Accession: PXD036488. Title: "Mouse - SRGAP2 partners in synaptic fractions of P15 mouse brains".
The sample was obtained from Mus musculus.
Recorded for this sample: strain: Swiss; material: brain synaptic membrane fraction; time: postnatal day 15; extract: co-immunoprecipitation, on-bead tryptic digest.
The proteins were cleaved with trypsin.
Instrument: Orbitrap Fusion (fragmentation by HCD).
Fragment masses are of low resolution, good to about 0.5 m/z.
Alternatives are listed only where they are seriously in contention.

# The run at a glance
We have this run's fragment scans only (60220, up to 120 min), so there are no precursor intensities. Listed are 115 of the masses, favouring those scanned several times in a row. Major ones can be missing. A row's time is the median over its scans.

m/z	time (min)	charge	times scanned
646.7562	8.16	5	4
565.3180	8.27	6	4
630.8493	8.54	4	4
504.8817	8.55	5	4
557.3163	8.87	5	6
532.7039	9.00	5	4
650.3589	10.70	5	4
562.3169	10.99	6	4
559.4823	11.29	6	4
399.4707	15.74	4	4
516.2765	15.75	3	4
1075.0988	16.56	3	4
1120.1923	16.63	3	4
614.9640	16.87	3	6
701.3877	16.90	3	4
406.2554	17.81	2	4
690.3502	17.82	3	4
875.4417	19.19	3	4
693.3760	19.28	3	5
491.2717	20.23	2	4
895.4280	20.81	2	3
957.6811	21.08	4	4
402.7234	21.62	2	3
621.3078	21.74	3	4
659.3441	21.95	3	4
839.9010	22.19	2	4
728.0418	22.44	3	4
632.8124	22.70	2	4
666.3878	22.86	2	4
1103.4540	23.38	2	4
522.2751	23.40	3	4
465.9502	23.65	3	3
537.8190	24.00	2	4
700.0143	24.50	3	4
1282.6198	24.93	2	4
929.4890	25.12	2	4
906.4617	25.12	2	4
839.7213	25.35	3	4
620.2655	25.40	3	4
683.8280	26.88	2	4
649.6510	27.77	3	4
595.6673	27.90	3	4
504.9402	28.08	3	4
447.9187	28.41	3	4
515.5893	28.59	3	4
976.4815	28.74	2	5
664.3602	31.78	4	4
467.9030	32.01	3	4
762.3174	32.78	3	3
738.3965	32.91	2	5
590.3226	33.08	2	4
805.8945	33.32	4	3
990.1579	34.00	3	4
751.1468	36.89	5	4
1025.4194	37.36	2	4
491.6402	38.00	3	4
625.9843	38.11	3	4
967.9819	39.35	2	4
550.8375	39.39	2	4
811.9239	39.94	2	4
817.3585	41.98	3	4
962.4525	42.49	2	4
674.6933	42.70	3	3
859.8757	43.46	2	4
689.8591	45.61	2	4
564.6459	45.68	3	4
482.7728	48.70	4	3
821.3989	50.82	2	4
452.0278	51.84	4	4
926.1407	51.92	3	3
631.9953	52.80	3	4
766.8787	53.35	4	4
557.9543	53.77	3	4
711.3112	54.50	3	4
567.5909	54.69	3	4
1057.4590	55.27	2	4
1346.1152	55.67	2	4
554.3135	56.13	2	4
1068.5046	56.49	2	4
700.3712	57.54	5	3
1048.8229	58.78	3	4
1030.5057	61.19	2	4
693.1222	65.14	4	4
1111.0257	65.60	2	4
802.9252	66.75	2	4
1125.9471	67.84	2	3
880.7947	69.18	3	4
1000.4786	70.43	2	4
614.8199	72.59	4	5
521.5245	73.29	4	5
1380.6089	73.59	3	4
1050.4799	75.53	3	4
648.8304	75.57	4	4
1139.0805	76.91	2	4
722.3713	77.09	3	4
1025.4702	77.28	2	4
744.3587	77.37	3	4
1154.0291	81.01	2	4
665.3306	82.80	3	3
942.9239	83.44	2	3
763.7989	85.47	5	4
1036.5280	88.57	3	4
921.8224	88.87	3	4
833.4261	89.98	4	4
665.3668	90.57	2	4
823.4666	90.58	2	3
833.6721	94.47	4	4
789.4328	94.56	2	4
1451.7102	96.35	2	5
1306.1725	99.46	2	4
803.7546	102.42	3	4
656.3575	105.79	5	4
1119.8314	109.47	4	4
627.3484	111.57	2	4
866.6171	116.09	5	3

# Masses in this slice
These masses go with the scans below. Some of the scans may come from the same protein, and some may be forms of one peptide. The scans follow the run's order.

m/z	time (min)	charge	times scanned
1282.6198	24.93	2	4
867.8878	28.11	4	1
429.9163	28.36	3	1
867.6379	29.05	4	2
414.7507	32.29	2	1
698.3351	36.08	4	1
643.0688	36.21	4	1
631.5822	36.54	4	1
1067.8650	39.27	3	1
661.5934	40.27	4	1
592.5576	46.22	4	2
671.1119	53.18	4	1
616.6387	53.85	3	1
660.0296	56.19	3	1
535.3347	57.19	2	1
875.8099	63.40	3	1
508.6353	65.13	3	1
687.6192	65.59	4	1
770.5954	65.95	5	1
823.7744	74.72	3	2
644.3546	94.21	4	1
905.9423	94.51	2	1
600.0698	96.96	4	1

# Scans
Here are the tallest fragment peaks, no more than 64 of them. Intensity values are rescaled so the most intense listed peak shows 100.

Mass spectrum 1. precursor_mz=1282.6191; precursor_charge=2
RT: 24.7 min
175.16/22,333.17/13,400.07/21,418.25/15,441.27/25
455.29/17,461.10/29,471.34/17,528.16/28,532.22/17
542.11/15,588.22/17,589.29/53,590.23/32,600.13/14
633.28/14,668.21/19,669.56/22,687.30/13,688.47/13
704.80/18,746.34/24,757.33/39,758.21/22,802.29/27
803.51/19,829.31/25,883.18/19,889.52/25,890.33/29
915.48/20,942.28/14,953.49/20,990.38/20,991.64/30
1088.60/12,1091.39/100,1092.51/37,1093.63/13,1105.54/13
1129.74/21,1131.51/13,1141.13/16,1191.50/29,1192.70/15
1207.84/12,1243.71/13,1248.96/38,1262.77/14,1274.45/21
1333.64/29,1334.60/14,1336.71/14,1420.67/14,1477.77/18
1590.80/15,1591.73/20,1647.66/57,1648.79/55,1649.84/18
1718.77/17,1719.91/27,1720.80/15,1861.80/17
Candidate peptides:
1. STAGTGASAAAAGGGGSAAVTTSGGVGAGAGTR [0.99]
Source protein: Arf-GAP with GTPase, ANK repeat and PH domain-containing protein 2 (Agap2, Q3UHD9)
Labelled peaks: y1 = 175.16; y3 = 333.17; y5 = 461.10; y6 = 532.22; y7 = 589.29; y10 = 802.29; y12 = 990.38; y13 = 1091.39; y20 = 1590.80; y21 = 1647.66; y22 = 1718.77; b8 = 633.28; b5-H2O = 400.07; b7-H2O = 528.16; b10-H2O = 757.33; b10-H2O iso1 = 758.21; y13 iso1 = 1092.51; y21 iso1 = 1648.79

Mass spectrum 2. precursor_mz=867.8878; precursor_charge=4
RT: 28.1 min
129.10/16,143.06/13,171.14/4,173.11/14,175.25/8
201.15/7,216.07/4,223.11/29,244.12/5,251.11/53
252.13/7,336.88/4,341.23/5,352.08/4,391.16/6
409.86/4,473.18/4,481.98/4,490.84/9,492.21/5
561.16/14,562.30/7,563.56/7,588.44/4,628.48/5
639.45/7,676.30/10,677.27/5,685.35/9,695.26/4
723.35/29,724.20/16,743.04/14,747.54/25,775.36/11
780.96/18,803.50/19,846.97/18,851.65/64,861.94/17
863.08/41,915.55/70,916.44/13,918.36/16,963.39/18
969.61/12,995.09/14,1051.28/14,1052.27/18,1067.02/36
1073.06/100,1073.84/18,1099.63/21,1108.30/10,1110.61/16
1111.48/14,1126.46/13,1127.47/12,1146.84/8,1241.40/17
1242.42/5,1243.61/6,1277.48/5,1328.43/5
Candidate peptides:
1. HLTQQDTRPAEQSLDM(ox)DDKDYSEADGLSER isolated at M+2 [0.98]
Source protein: Band 4.1-like protein 1 (Epb41l1, Q9Z2H5)
Labelled peaks: y3 = 391.16; y5 = 561.16; y6 = 676.30; y9 = 963.39; y10 = 1126.46; y11 = 1241.40; y12^2 = 685.35; y24^3 = 915.55; y28^3 = 1073.06; y29^3 = 1110.61; b2 = 251.11; b3 = 352.08; b6 = 723.35; b8^2 = 490.84; b11 = 1277.48; b11^2 = 639.45; b14^2 = 803.50; b20^3 = 780.96; b25^3 = 969.61; y28-H2O^3 = 1067.02; b21-H2O^2 = 1243.61; a2 = 223.11; a6 = 695.26; y13^2 or b19^3 = 743.04; precursor-H2O^4 = 863.08; y5 iso1 = 562.30; y6 iso1 = 677.27; b6 iso1 = 724.20; y10 iso1 = 1127.47; y11 iso1 = 1242.42

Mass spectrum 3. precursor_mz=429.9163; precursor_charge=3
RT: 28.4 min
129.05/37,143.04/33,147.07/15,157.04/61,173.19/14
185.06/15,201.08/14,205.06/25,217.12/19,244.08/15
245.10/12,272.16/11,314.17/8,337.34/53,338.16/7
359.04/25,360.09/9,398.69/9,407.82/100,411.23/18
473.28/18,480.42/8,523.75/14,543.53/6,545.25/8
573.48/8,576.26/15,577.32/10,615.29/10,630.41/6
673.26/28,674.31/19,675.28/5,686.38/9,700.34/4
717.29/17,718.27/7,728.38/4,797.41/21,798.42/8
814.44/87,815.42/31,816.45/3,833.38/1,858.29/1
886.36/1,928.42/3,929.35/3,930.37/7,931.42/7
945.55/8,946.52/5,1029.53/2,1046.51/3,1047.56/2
Candidate peptides:
1. (pyro)-QVM(ox)DSLKKVLK [0.99]
Source protein: Olfactory receptor (Or5h22, K7N5T5)
Labelled peaks: y1 = 147.07; y3 = 359.04; y5 = 615.29; y6 = 728.38; y7^2 = 407.82; y8 = 930.37; b4 = 473.28; b6 = 673.26; b6^2 = 337.34; b8 = 929.35; y1-H2O = 129.05

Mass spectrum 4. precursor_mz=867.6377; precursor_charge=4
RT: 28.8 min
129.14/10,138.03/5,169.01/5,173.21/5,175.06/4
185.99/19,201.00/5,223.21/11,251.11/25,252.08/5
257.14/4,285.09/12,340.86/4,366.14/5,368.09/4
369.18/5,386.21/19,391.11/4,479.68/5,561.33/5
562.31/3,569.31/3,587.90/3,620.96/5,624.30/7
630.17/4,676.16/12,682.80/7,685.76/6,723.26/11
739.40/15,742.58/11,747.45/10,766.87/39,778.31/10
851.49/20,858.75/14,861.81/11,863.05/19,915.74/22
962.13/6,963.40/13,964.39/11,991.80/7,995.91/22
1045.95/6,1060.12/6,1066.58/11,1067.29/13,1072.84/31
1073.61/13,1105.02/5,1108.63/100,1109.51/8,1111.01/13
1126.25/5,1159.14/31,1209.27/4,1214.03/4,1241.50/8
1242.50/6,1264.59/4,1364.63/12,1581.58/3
Candidate peptides:
1. HLTQQDTRPAEQSLDM(ox)DDKDYSEADGLSER isolated at M+1 [0.85]
Source protein: Band 4.1-like protein 1 (Epb41l1, Q9Z2H5)
Labelled peaks: y1 = 175.06; y3 = 391.11; y5 = 561.33; y6 = 676.16; y7 = 747.45; y9 = 963.40; y11 = 1241.50; y24^3 = 915.74; y28^3 = 1072.84; b2 = 251.11; b6 = 723.26; b17^2 = 991.80; y14-H2O = 1581.58; a2 = 223.21; precursor-H2O^4 = 863.05; y9 iso1 = 964.39; y11 iso1 = 1242.50

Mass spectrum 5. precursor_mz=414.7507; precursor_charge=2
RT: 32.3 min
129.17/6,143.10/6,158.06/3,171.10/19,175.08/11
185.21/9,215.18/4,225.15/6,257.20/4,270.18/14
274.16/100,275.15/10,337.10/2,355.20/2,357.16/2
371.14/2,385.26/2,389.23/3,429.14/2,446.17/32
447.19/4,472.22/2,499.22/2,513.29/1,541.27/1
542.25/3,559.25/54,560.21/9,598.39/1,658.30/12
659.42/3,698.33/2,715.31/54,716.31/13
Candidate peptides:
1. LGVLGDVR [0.99]
Source protein: Arf-GAP with GTPase, ANK repeat and PH domain-containing protein 2 (Agap2, Q3UHD9)
Labelled peaks: y1 = 175.08; y2 = 274.16; y3 = 389.23; y4 = 446.17; y5 = 559.25; y6 = 658.30; y7 = 715.31; b2 = 171.10; b3 = 270.18; y1-NH3 = 158.06; y2-NH3 = 257.20; y4-NH3 = 429.14; y5-H2O = 541.27; y5-NH3 = 542.25; a2 = 143.10; y4 iso1 = 447.19; y5 iso1 = 560.21; y6 iso1 = 659.42; y7 iso1 = 716.31

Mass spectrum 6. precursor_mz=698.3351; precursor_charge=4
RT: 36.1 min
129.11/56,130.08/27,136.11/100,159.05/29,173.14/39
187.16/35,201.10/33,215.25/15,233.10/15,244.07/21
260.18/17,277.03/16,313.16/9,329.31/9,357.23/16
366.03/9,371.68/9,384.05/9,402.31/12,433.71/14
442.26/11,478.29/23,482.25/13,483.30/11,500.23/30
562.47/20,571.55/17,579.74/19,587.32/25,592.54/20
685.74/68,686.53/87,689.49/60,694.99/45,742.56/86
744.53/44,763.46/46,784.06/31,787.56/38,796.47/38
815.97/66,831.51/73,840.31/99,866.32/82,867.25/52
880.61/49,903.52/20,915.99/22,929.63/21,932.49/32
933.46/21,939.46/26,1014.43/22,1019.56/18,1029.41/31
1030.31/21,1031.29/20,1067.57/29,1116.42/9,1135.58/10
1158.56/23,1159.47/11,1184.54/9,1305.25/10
Candidate peptides:
1. RTGYESGDYEM(ox)LGEGLGVKETPQQK isolated at M+2 [0.99]
Source protein: Dynactin subunit 2 (Dctn2, Q99KJ8)
Labelled peaks: y4 = 500.23; y9 = 1014.43; y11 = 1184.54; y13^2 = 685.74; y14^2 = 742.56; y15^2 = 815.97; y16^2 = 880.61; y16^3 = 587.32; y18^2 = 1019.56; b4 = 478.29; b8 = 866.32; b8^2 = 433.71; b9 = 1029.41; b10 = 1158.56; b10^2 = 579.74; b15^2 = 831.51; y4-H2O = 482.25; y8-H2O = 939.46; a1 or y1-H2O = 129.11; Y immonium = 136.11; b8 iso1 = 867.25; b9 iso1 = 1030.31; b10 iso1 = 1159.47

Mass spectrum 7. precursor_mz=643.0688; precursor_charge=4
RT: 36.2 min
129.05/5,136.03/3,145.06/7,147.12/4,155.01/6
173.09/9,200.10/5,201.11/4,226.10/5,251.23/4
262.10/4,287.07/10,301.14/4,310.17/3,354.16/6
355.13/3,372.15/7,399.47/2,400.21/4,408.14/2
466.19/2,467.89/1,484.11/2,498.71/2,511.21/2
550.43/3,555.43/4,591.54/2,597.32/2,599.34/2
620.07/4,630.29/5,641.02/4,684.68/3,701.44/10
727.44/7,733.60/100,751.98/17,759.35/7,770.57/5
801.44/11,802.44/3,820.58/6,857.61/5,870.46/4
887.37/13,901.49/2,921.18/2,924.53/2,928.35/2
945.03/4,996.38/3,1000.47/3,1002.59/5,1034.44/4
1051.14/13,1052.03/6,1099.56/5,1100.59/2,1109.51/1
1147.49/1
Candidate peptides:
1. ATAGAPPDSSLVTYELHSRPEQDK [0.99]
Source protein: Dynactin subunit 2 (Dctn2, Q99KJ8)
Labelled peaks: y1 = 147.12; y2 = 262.10; y8 = 996.38; y9^2 = 555.43; y12^2 = 751.98; y13^2 = 801.44; y15^2 = 901.49; y16^2 = 945.03; y17^2 = 1002.59; y18^2 = 1051.14; y19^2 = 1099.56; y19^3 = 733.60; b2 = 173.09; b4 = 301.14; b2-H2O = 155.01; b3-H2O = 226.10; b5-H2O = 354.16; a2 = 145.06; y11^2 or y18^3 = 701.44; Y immonium = 136.03

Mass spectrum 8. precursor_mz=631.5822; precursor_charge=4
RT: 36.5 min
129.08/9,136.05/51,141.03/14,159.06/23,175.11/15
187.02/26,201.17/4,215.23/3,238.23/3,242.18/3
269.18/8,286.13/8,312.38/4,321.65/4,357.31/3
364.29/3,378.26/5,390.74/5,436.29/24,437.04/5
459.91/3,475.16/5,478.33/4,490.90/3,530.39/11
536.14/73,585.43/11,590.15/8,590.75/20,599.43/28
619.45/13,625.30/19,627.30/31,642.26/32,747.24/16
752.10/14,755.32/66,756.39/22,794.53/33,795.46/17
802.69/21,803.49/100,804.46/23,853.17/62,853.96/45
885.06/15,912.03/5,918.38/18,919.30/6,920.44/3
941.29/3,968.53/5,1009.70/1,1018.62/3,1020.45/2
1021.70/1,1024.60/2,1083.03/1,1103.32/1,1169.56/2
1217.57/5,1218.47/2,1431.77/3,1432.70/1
Candidate peptides:
1. ERPTSAIYPSDSFRQSLLGSRR [0.99]
Source protein: Rho guanine nucleotide exchange factor 2 (Arhgef2, Q60875)
Labelled peaks: y1 = 175.11; y4 = 475.16; y4^2 = 238.23; y11^3 = 436.29; y14^2 = 803.49; y14^3 = 536.14; y15^2 = 885.06; y16^2 = 941.29; y18^2 = 1020.45; b2 = 286.13; b6 = 642.26; b6^2 = 321.65; b7^2 = 378.26; b8 = 918.38; b8^2 = 459.91; b11 = 1217.57; b16^2 = 912.03; y14-H2O^2 = 794.53; b2-NH3 = 269.18; b6-NH3 = 625.30; b7 or y13^2 = 755.32; precursor-H2O^4 = 627.30; Y immonium = 136.05; b8 iso1 = 919.30; b11 iso1 = 1218.47

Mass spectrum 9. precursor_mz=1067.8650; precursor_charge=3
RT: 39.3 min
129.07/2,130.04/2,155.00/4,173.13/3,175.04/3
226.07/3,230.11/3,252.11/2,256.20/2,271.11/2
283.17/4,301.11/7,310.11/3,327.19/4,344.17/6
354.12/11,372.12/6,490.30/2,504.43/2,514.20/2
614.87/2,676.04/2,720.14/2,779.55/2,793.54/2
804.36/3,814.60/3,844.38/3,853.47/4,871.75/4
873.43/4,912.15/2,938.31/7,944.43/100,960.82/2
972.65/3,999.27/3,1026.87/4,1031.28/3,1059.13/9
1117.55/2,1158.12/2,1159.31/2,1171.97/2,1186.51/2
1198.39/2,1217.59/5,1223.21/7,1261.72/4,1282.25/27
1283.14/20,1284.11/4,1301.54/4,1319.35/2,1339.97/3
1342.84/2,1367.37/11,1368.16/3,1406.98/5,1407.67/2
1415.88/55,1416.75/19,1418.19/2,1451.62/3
Relative to scan 7, this peptide measures about 632.33 Da heavier. The peaks in common include scan 7's b2 and b4. Shifted by that mass, divided by the ion's charge: scan 7's y1 to 779.55 (y7 here), y9^2 to 871.75 (y15^2 here), y15^2 to 1217.59 (y21^2 here), y18^2 to 1367.37 (y24^2 here), y19^2 to 1415.88 (y25^2 here).
Candidate peptides:
1. ATAGAPPDSSLVTYELHSRPEQDKFSQAAK [0.90]
Source protein: Dynactin subunit 2 (Dctn2, Q99KJ8)
Labelled peaks: y5 = 504.43; y7 = 779.55; y15^2 = 871.75; y21^2 = 1217.59; y24^2 = 1367.37; y25^2 = 1415.88; y25^3 = 944.43; b2 = 173.13; b4 = 301.11; b5 = 372.12; y1-H2O = 129.07; y1-NH3 = 130.04; y18-H2O^2 = 1059.13; b2-H2O = 155.00; b3-H2O = 226.07; b4-H2O = 283.17; b5-H2O = 354.12

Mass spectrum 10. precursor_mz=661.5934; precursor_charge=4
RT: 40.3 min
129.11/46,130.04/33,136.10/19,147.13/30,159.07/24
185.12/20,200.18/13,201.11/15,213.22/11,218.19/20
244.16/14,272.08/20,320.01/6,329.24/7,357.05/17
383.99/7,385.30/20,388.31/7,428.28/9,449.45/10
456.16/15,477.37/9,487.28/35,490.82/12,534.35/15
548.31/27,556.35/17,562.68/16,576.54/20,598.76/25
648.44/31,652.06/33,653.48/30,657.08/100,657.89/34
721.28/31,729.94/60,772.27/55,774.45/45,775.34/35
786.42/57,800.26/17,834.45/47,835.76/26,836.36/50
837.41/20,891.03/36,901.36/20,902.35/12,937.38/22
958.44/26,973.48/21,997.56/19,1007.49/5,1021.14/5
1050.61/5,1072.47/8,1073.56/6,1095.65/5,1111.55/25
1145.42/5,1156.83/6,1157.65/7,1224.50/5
Candidate peptides:
1. SAVRTGISEGHTVYIVHDGFEGLAK [0.99]
Source protein: ATP-dependent 6-phosphofructokinase, liver type (Pfkl, P12382)
Labelled peaks: y1 = 147.13; y2 = 218.19; y4 = 388.31; y7 = 721.28; y8 = 836.36; y9 = 973.48; y10 = 1072.47; y15^3 = 562.68; b2 = 159.07; b9 = 901.36; b10 = 958.44; b11 = 1095.65; b11^2 = 548.31; b12^2 = 598.76; b13^2 = 648.44; b14^2 = 729.94; b15^2 = 786.42; b16^2 = 835.76; b22^2 = 1156.83; y1-H2O = 129.11; y2-H2O = 200.18; y2-NH3 = 201.11; precursor-H2O^4 = 657.08; Y immonium = 136.10; y8 iso1 = 837.41; b9 iso1 = 902.35; y10 iso1 = 1073.56

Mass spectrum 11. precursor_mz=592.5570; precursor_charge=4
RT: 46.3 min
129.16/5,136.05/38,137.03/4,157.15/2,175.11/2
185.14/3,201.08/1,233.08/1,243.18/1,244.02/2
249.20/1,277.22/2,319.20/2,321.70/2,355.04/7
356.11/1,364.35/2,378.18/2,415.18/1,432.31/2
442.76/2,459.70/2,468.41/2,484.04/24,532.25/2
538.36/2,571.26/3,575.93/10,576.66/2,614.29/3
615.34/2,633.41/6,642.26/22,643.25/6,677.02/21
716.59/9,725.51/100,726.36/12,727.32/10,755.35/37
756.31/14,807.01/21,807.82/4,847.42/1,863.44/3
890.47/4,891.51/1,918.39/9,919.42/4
Compared with scan 8, this peptide measures about 156.10 Da lighter. Recurring here: that scan's b6, b8, b8^2 and y1. Moved by the same mass, divided by the ion's charge: that scan's y14^2 to 725.51 (y13^2 here), y15^2 to 807.01 (y14^2 here), y16^2 to 863.44 (y15^2 here).
Candidate peptides:
1. ERPTSAIYPSDSFRQSLLGSR [0.99]
Source protein: Rho guanine nucleotide exchange factor 2 (Arhgef2, Q60875)
Labelled peaks: y1 = 175.11; y10^2 = 575.93; y11^2 = 633.41; y12^2 = 677.02; y13^2 = 725.51; y14^2 = 807.01; y15^2 = 863.44; b5 = 571.26; b6 = 642.26; b7 = 755.35; b8 = 918.39; b8^2 = 459.70; y13^3 or b4 = 484.04; Y immonium = 136.05; b6 iso1 = 643.25; b7 iso1 = 756.31; b8 iso1 = 919.42

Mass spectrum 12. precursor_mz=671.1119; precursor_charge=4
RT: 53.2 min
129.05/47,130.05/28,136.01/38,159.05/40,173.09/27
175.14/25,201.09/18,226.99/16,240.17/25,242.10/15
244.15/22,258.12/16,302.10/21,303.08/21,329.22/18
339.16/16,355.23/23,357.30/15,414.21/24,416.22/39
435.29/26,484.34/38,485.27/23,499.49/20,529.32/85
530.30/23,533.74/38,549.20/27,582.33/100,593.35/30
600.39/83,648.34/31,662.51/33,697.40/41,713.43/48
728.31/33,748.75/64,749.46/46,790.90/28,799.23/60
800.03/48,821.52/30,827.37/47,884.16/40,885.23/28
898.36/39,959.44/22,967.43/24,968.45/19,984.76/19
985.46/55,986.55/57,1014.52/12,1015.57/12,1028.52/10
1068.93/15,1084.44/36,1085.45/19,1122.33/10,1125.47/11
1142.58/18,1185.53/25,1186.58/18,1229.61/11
Candidate peptides:
1. DGEAGRAAVASVTPEKQATELALLQR [0.99]
Source protein: Rho guanine nucleotide exchange factor 2 (Arhgef2, Q60875)
Labelled peaks: y1 = 175.14; y3 = 416.22; y4 = 529.32; y5 = 600.39; y6 = 713.43; y6^2 = 357.30; y9 = 1014.52; y10 = 1142.58; y13^2 = 748.75; y14^2 = 799.23; b2 = 173.09; b3 = 302.10; b7^2 = 329.22; b8 = 728.31; b9 = 827.37; b9^2 = 414.21; b10 = 898.36; b11 = 985.46; b12 = 1084.44; b13 = 1185.53; b13^2 = 593.35; y5-H2O = 582.33; b11-H2O = 967.43; b15-H2O^2 = 697.40; y4 iso1 = 530.30; b12 iso1 = 1085.45; b13 iso1 = 1186.58

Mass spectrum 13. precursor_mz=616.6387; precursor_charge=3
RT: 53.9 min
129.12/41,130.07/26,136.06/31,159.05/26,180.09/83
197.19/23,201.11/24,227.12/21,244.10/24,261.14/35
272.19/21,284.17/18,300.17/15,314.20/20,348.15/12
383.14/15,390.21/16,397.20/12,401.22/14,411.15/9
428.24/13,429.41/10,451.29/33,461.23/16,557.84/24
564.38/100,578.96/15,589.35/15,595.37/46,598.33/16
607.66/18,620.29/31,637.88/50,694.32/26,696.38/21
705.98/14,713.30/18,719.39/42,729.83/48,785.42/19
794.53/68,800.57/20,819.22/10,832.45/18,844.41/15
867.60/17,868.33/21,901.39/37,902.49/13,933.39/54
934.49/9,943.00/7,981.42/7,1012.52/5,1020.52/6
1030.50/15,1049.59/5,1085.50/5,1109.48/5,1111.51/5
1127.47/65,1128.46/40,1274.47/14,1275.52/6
Candidate peptides:
1. LM(ox)EALFPEGPERWEK [0.99]
Source protein: Rho guanine nucleotide exchange factor 2 (Arhgef2, Q60875)
Labelled peaks: y6 = 844.41; y7 = 901.39; y7^2 = 451.29; y8 = 1030.50; y9 = 1127.47; y9^2 = 564.38; y10 = 1274.47; y10^2 = 637.88; y12^2 = 729.83; y13^2 = 794.53; y14^2 = 868.33; y14^3 = 578.96; b2 = 261.14; b3 = 390.21; b4 = 461.23; y1-H2O = 129.12; y8-H2O = 1012.52; y9-H2O = 1109.48; y13-H2O^2 = 785.42; y11^2 or b12^2 = 694.32; W immonium = 159.05; y7 iso1 = 902.49; y9 iso1 = 1128.46; y10 iso1 = 1275.52

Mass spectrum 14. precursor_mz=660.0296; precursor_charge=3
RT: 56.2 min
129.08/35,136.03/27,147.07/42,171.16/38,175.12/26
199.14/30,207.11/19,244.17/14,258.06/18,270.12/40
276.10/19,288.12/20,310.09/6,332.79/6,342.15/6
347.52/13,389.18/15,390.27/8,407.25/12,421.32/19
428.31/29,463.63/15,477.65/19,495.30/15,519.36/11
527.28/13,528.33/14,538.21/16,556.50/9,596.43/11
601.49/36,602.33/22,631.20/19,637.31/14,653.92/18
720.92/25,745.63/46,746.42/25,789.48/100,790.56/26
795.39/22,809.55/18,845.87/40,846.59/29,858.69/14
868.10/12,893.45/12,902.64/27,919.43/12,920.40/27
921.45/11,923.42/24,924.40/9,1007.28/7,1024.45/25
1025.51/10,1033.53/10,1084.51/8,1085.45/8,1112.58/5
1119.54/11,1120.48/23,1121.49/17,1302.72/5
Candidate peptides:
1. SSLIHRFLTGSYQVLEK [0.99]
Source protein: Arf-GAP with GTPase, ANK repeat and PH domain-containing protein 2 (Agap2, Q3UHD9)
Labelled peaks: y1 = 147.07; y2 = 276.10; y3 = 389.18; y8 = 923.42; y9 = 1024.45; y12^2 = 720.92; y13^2 = 789.48; y14^2 = 845.87; y15^2 = 902.64; y16^3 = 631.20; b2 = 175.12; b3 = 288.12; b5 = 538.21; b7^2 = 421.32; b8^2 = 477.65; b9^2 = 528.33; b10 = 1112.58; b13^2 = 745.63; b14^2 = 795.39; y1-H2O = 129.08; y2-H2O = 258.06; y10-H2O = 1119.54; y15-H2O^2 = 893.45; b9-H2O^2 = 519.36; b3-H2O or b5^2 = 270.12; Y immonium = 136.03; y8 iso1 = 924.40; y9 iso1 = 1025.51

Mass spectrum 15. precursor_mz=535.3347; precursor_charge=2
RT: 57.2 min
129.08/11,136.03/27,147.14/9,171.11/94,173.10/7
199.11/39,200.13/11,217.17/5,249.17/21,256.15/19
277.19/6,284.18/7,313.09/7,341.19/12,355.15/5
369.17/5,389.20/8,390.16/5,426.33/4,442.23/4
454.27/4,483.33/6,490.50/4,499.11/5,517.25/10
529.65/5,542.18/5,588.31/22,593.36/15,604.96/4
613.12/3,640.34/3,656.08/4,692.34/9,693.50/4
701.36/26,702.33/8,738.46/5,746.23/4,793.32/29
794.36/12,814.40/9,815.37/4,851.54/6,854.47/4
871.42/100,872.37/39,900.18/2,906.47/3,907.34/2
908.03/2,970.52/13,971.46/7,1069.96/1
Candidate peptides:
1. VVGLLAQLEK [0.99]
Source protein: Cytosolic carboxypeptidase 1 (Agtpbp1, Q641K1)
Labelled peaks: y1 = 147.14; y3 = 389.20; y4 = 517.25; y5 = 588.31; y6 = 701.36; y7 = 814.40; y8 = 871.42; y9 = 970.52; b2 = 199.11; b3 = 256.15; b4 = 369.17; y1-H2O = 129.08; y8-NH3 = 854.47; b9-NH3 = 906.47; a2 = 171.11; a4 = 341.19; a5 = 454.27; y6 iso1 = 702.33; y7 iso1 = 815.37; y8 iso1 = 872.37; b9-NH3 iso1 = 907.34; y9 iso1 = 971.46

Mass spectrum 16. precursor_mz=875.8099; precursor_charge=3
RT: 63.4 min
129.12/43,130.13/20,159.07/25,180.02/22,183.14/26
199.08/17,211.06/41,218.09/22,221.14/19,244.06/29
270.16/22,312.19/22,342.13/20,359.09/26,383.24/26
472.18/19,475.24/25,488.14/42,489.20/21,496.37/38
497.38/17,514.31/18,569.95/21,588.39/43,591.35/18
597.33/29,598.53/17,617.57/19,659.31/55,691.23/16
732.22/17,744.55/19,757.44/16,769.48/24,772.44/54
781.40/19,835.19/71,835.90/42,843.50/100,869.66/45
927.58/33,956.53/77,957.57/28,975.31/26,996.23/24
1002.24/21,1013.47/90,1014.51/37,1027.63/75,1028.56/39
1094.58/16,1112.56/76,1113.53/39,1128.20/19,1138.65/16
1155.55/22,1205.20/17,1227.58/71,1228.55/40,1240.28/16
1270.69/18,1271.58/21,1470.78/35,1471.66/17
Candidate peptides:
1. RIIITGDEDVDQDQALALAIKEAK [0.99]
Source protein: Band 4.1-like protein 1 (Epb41l1, Q9Z2H5)
Labelled peaks: y2 = 218.09; y4 = 475.24; y5 = 588.39; y6 = 659.31; y7 = 772.44; y8 = 843.50; y9 = 956.53; y10 = 1027.63; y10^2 = 514.31; y11 = 1155.55; y12 = 1270.69; y14^2 = 757.44; b2 = 270.16; b3 = 383.24; b4 = 496.37; b5 = 597.33; b7 = 769.48; b9 = 1013.47; b10 = 1112.56; b11 = 1227.58; b13 = 1470.78; b15^2 = 835.19; b17^2 = 927.58; b23^2 = 1240.28; y11-NH3 = 1138.65; b10-H2O = 1094.58; a1 = 129.12; b4 iso1 = 497.38; y9 iso1 = 957.57; b9 iso1 = 1014.51; y10 iso1 = 1028.56; b10 iso1 = 1113.53; b11 iso1 = 1228.55; b13 iso1 = 1471.66

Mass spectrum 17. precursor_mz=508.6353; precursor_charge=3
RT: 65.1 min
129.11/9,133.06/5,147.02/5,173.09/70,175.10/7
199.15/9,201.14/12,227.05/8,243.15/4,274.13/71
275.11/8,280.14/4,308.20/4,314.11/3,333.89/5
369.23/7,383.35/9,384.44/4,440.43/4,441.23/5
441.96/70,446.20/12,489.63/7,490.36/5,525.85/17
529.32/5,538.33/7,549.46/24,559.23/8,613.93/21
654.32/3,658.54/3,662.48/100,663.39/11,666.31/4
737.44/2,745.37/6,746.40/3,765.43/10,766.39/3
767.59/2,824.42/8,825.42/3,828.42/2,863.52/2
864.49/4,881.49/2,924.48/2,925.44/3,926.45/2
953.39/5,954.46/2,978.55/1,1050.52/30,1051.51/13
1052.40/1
Compared with scan 5, this peptide measures about 695.40 Da heavier. The peaks in common include scan 5's y1, y2 and y4.
Candidate peptides:
1. SIPELRLGVLGDVR [0.99]
Source protein: Arf-GAP with GTPase, ANK repeat and PH domain-containing protein 2 (Agap2, Q3UHD9)
Labelled peaks: y1 = 175.10; y2 = 274.13; y4 = 446.20; y8 = 828.42; y10^2 = 549.46; y11^2 = 613.93; y12^2 = 662.48; y12^3 = 441.96; b2 = 201.14; b13-H2O^2 = 666.31; a2 = 173.09

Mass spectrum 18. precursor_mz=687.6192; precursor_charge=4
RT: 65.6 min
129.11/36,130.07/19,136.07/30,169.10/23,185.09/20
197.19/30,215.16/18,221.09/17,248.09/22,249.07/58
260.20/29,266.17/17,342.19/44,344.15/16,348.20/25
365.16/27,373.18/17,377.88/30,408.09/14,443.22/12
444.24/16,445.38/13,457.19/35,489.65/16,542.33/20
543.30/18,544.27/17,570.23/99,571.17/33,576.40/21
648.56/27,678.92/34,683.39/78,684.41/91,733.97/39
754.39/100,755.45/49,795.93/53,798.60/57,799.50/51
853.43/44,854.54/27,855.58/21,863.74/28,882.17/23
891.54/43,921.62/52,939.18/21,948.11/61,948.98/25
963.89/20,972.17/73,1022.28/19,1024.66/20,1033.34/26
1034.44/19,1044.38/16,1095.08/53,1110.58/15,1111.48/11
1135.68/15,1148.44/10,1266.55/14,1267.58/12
Candidate peptides:
1. RGDQIIAVNGQSLEGVTHEEAVAILK [0.90]
Source protein: Multiple PDZ domain protein (Mpdz, Q8VBX6)
Labelled peaks: y2 = 260.20; y3 = 373.18; y4 = 444.24; y10 = 1110.58; y12 = 1266.55; y15^2 = 798.60; y18^2 = 948.11; y20^2 = 1033.34; b4 = 457.19; b5 = 570.23; b6^2 = 342.19; b7 = 754.39; b7^2 = 377.88; b8 = 853.43; y17-H2O^2 = 882.17; a5 = 542.33; a1 or y1-H2O = 129.11; b5 iso1 = 571.17; b7 iso1 = 755.45; b8 iso1 = 854.54; y10 iso1 = 1111.48

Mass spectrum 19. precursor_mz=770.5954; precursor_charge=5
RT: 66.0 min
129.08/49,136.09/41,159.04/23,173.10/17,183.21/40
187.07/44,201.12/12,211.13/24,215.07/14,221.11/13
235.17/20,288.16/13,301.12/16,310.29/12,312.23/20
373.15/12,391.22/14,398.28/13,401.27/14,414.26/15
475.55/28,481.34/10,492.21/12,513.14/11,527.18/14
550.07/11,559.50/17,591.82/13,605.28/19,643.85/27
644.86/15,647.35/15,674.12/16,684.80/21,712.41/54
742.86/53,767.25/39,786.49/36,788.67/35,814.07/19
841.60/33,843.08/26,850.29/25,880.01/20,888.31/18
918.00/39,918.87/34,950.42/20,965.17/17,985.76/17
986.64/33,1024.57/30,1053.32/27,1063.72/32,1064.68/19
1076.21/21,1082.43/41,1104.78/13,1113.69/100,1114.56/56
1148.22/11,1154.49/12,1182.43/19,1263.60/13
Candidate peptides:
1. KYVTLSSNGFLLYHPSINDYIHSTHGKEMDLLR [0.99]
Source protein: Arf-GAP with GTPase, ANK repeat and PH domain-containing protein 2 (Agap2, Q3UHD9)
Labelled peaks: y2 = 288.16; y3 = 401.27; y3^2 = 201.12; y5 = 647.35; y8^2 = 481.34; y12^2 = 712.41; y16^2 = 965.17; y19^2 = 1113.69; y19^3 = 742.86; y20^3 = 788.67; y21^2 = 1263.60; y21^3 = 843.08; y25^3 = 986.64; y27^3 = 1053.32; y28^3 = 1082.43; b3 = 391.22; b4 = 492.21; b5 = 605.28; b9 = 950.42; b24^3 = 918.00; b3-H2O = 373.15; y16^3 or y11^2 = 643.85; precursor-H2O^5 = 767.25; Y immonium = 136.09

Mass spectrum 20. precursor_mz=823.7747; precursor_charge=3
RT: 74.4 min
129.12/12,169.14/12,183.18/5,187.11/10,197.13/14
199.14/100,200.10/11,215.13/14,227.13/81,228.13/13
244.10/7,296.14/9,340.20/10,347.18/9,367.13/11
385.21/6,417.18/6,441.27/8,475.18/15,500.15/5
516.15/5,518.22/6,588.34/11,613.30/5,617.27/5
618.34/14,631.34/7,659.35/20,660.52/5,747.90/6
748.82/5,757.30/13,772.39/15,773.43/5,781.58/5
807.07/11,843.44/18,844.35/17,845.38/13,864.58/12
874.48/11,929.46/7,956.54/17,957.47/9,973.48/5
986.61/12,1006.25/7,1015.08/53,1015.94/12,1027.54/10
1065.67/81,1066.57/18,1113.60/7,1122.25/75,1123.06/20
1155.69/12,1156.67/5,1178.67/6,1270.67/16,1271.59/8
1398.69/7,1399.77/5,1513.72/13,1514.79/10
Against scan 16, this peptide measures about 156.11 Da lighter. The peaks in common include that scan's y5, y6, y7, y8, y9, y10, y11 and y12. Moved by the same mass: scan 16's b3 to 227.13 (b2 here), b4 to 340.20 (b3 here), b5 to 441.27 (b4 here), b7 to 613.30 (b6 here).
Candidate peptides:
1. IIITGDEDVDQDQALALAIKEAK [0.99]
Source protein: Band 4.1-like protein 1 (Epb41l1, Q9Z2H5)
Labelled peaks: y3 = 347.18; y4 = 475.18; y5 = 588.34; y6 = 659.35; y7 = 772.39; y8 = 843.44; y9 = 956.54; y10 = 1027.54; y11 = 1155.69; y12 = 1270.67; y13 = 1398.69; y15^2 = 807.07; y16^2 = 864.58; y17^2 = 929.46; y18^2 = 986.61; y19^2 = 1015.08; y20^2 = 1065.67; y21^2 = 1122.25; y22^2 = 1178.67; b2 = 227.13; b3 = 340.20; b4 = 441.27; b6 = 613.30; y1-H2O = 129.12; a2 = 199.14; b14^2 or y14^2 = 757.30; y14 or b14 = 1513.72; y6 iso1 = 660.52; y7 iso1 = 773.43; y9 iso1 = 957.47; y11 iso1 = 1156.67; y12 iso1 = 1271.59; y13 iso1 = 1399.77

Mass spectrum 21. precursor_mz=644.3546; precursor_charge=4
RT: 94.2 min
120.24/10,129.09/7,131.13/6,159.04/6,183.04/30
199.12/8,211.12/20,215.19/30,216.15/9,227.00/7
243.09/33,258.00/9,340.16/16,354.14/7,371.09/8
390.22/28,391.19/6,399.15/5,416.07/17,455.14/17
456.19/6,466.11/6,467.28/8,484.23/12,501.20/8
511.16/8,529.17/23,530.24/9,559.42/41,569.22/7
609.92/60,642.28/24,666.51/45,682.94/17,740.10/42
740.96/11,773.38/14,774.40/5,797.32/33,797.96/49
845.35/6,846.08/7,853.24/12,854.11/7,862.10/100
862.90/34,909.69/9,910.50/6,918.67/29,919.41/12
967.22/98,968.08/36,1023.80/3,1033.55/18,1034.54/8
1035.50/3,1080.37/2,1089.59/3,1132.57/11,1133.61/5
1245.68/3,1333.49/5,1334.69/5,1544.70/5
Candidate peptides:
1. ASQELIPIEDFITPVRFLDKSR [0.99]
Source protein: Large ribosomal subunit protein mL40 (Mrpl40, Q9Z2Q5)
Labelled peaks: y3 = 390.22; y9^2 = 559.42; y10^2 = 609.92; y11^2 = 666.51; y12^2 = 740.10; y13^2 = 797.32; y14^2 = 862.10; y15^2 = 918.67; y16^2 = 967.22; y17^2 = 1023.80; y17^3 = 682.94; y18^2 = 1080.37; b2 = 159.04; b4 = 416.07; b5 = 529.17; b6 = 642.28; y15-H2O^2 = 909.69; b4-NH3 = 399.15; b5-H2O = 511.16; a2 = 131.13; a5 = 501.20; y14-H2O^2 or y14-NH3^2 = 853.24; F immonium = 120.24; y3 iso1 = 391.19; b5 iso1 = 530.24

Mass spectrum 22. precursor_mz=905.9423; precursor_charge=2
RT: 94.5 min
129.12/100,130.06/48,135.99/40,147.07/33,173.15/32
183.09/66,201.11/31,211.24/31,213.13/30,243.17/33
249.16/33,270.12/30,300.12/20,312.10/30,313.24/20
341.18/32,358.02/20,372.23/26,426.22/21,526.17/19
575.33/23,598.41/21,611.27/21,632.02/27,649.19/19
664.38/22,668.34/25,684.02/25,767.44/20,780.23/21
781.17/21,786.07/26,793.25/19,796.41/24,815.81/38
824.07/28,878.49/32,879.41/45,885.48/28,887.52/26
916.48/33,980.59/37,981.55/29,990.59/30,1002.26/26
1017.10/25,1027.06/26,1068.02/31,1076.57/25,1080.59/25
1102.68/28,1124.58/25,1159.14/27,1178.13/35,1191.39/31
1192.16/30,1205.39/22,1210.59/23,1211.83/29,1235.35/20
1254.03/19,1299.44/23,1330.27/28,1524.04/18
Candidate peptides:
1. ELPPNTDTKSMAVDHR [0.45]
Source protein: Semaphorin-6D (Sema6d, Q76KF0), if the peptide is right
Labelled peaks: y4 = 526.17; b2 = 243.17; b7 = 767.44; y2 or a3 = 312.10

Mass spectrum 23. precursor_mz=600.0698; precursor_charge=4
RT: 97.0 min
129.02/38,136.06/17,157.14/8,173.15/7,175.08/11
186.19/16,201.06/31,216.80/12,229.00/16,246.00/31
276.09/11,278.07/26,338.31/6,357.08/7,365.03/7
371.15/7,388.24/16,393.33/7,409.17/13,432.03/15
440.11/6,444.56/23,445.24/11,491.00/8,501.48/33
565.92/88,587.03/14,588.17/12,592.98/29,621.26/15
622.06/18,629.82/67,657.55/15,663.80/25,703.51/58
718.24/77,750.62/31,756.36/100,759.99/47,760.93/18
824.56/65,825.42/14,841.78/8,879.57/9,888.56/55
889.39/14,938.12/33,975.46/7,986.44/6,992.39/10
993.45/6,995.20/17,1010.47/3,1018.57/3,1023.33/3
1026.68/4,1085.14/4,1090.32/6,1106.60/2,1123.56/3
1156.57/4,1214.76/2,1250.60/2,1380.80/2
Candidate peptides:
1. MNYNVKELFQELLTLETRR [0.99]
Source protein: GTP-binding protein Di-Ras1 (Diras1, Q91Z61)
Labelled peaks: y1 = 175.08; y3 = 432.03; y3^2 = 216.80; y6^2 = 388.24; y7^2 = 445.24; y8^2 = 501.48; y9^2 = 565.92; y10^2 = 629.82; y11^2 = 703.51; y12^2 = 759.99; y13^2 = 824.56; y14^3 = 592.98; y15^2 = 938.12; y16^2 = 995.20; y16^3 = 663.80; y17^3 = 718.24; y18^3 = 756.36; b2 = 246.00; b3 = 409.17; b5 = 622.06; b7^2 = 440.11; b8 = 992.39; y1-H2O = 157.14; b2-NH3 = 229.00; b8-NH3 = 975.46; b10-NH3 = 1250.60; b7 or y14-H2O^2 = 879.57; y7 or y14^2 = 888.56; Y immonium = 136.06; b8 iso1 = 993.45

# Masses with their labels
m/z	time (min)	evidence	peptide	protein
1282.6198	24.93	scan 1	STAGTGASAAAAGGGGSAAVTTSGGVGAGAGTR	Agap2
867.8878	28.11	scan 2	HLTQQDTRPAEQSLDM(ox)DDKDYSEADGLSER isolated at M+2	Epb41l1
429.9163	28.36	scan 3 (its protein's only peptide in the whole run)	(pyro)-QVM(ox)DSLKKVLK	Or5h22 (rests on one peptide)
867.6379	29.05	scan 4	HLTQQDTRPAEQSLDM(ox)DDKDYSEADGLSER isolated at M+1	Epb41l1
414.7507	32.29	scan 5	LGVLGDVR	Agap2
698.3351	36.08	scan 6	RTGYESGDYEM(ox)LGEGLGVKETPQQK isolated at M+2	Dctn2
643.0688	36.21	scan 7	ATAGAPPDSSLVTYELHSRPEQDK	Dctn2
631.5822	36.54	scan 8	ERPTSAIYPSDSFRQSLLGSRR	Arhgef2
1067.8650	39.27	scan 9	ATAGAPPDSSLVTYELHSRPEQDKFSQAAK	Dctn2
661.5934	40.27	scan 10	SAVRTGISEGHTVYIVHDGFEGLAK	Pfkl
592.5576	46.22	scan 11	ERPTSAIYPSDSFRQSLLGSR	Arhgef2
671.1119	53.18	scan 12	DGEAGRAAVASVTPEKQATELALLQR	Arhgef2
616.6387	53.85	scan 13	LM(ox)EALFPEGPERWEK	Arhgef2
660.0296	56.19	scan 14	SSLIHRFLTGSYQVLEK	Agap2
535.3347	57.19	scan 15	VVGLLAQLEK	Agtpbp1
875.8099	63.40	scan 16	RIIITGDEDVDQDQALALAIKEAK	Epb41l1
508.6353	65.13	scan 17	SIPELRLGVLGDVR	Agap2
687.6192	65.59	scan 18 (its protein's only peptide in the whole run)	RGDQIIAVNGQSLEGVTHEEAVAILK	Mpdz (rests on one peptide)
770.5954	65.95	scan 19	KYVTLSSNGFLLYHPSINDYIHSTHGKEMDLLR	Agap2
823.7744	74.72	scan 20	IIITGDEDVDQDQALALAIKEAK	Epb41l1
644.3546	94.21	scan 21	ASQELIPIEDFITPVRFLDKSR	Mrpl40
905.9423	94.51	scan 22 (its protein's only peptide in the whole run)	ELPPNTDTKSMAVDHR (only a guess)	Sema6d, if the peptide is right (rests on one peptide)
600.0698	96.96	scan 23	MNYNVKELFQELLTLETRR	Diras1

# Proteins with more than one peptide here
- Scans 1, 5, 14, 17 and 19: 5 peptides of Arf-GAP with GTPase, ANK repeat and PH domain-containing protein 2 (Agap2, Q3UHD9). These scans cover residues 226-258, 397-410, 414-430 and 692-724 of its 1186 residues.
- Scans 2, 4, 16 and 20: 3 peptides of Band 4.1-like protein 1 (Epb41l1, Q9Z2H5). These scans cover residues 48-77 and 825-848 of its 879 residues.
- Scans 6, 7 and 9: 3 peptides of Dynactin subunit 2 (Dctn2, Q99KJ8). These scans cover residues 78-102 and 195-224 of its 402 residues.
- Scans 8, 11, 12 and 13: 4 peptides of Rho guanine nucleotide exchange factor 2 (Arhgef2, Q60875). These scans cover residues 118-139, 761-775 and 783-808 of its 985 residues.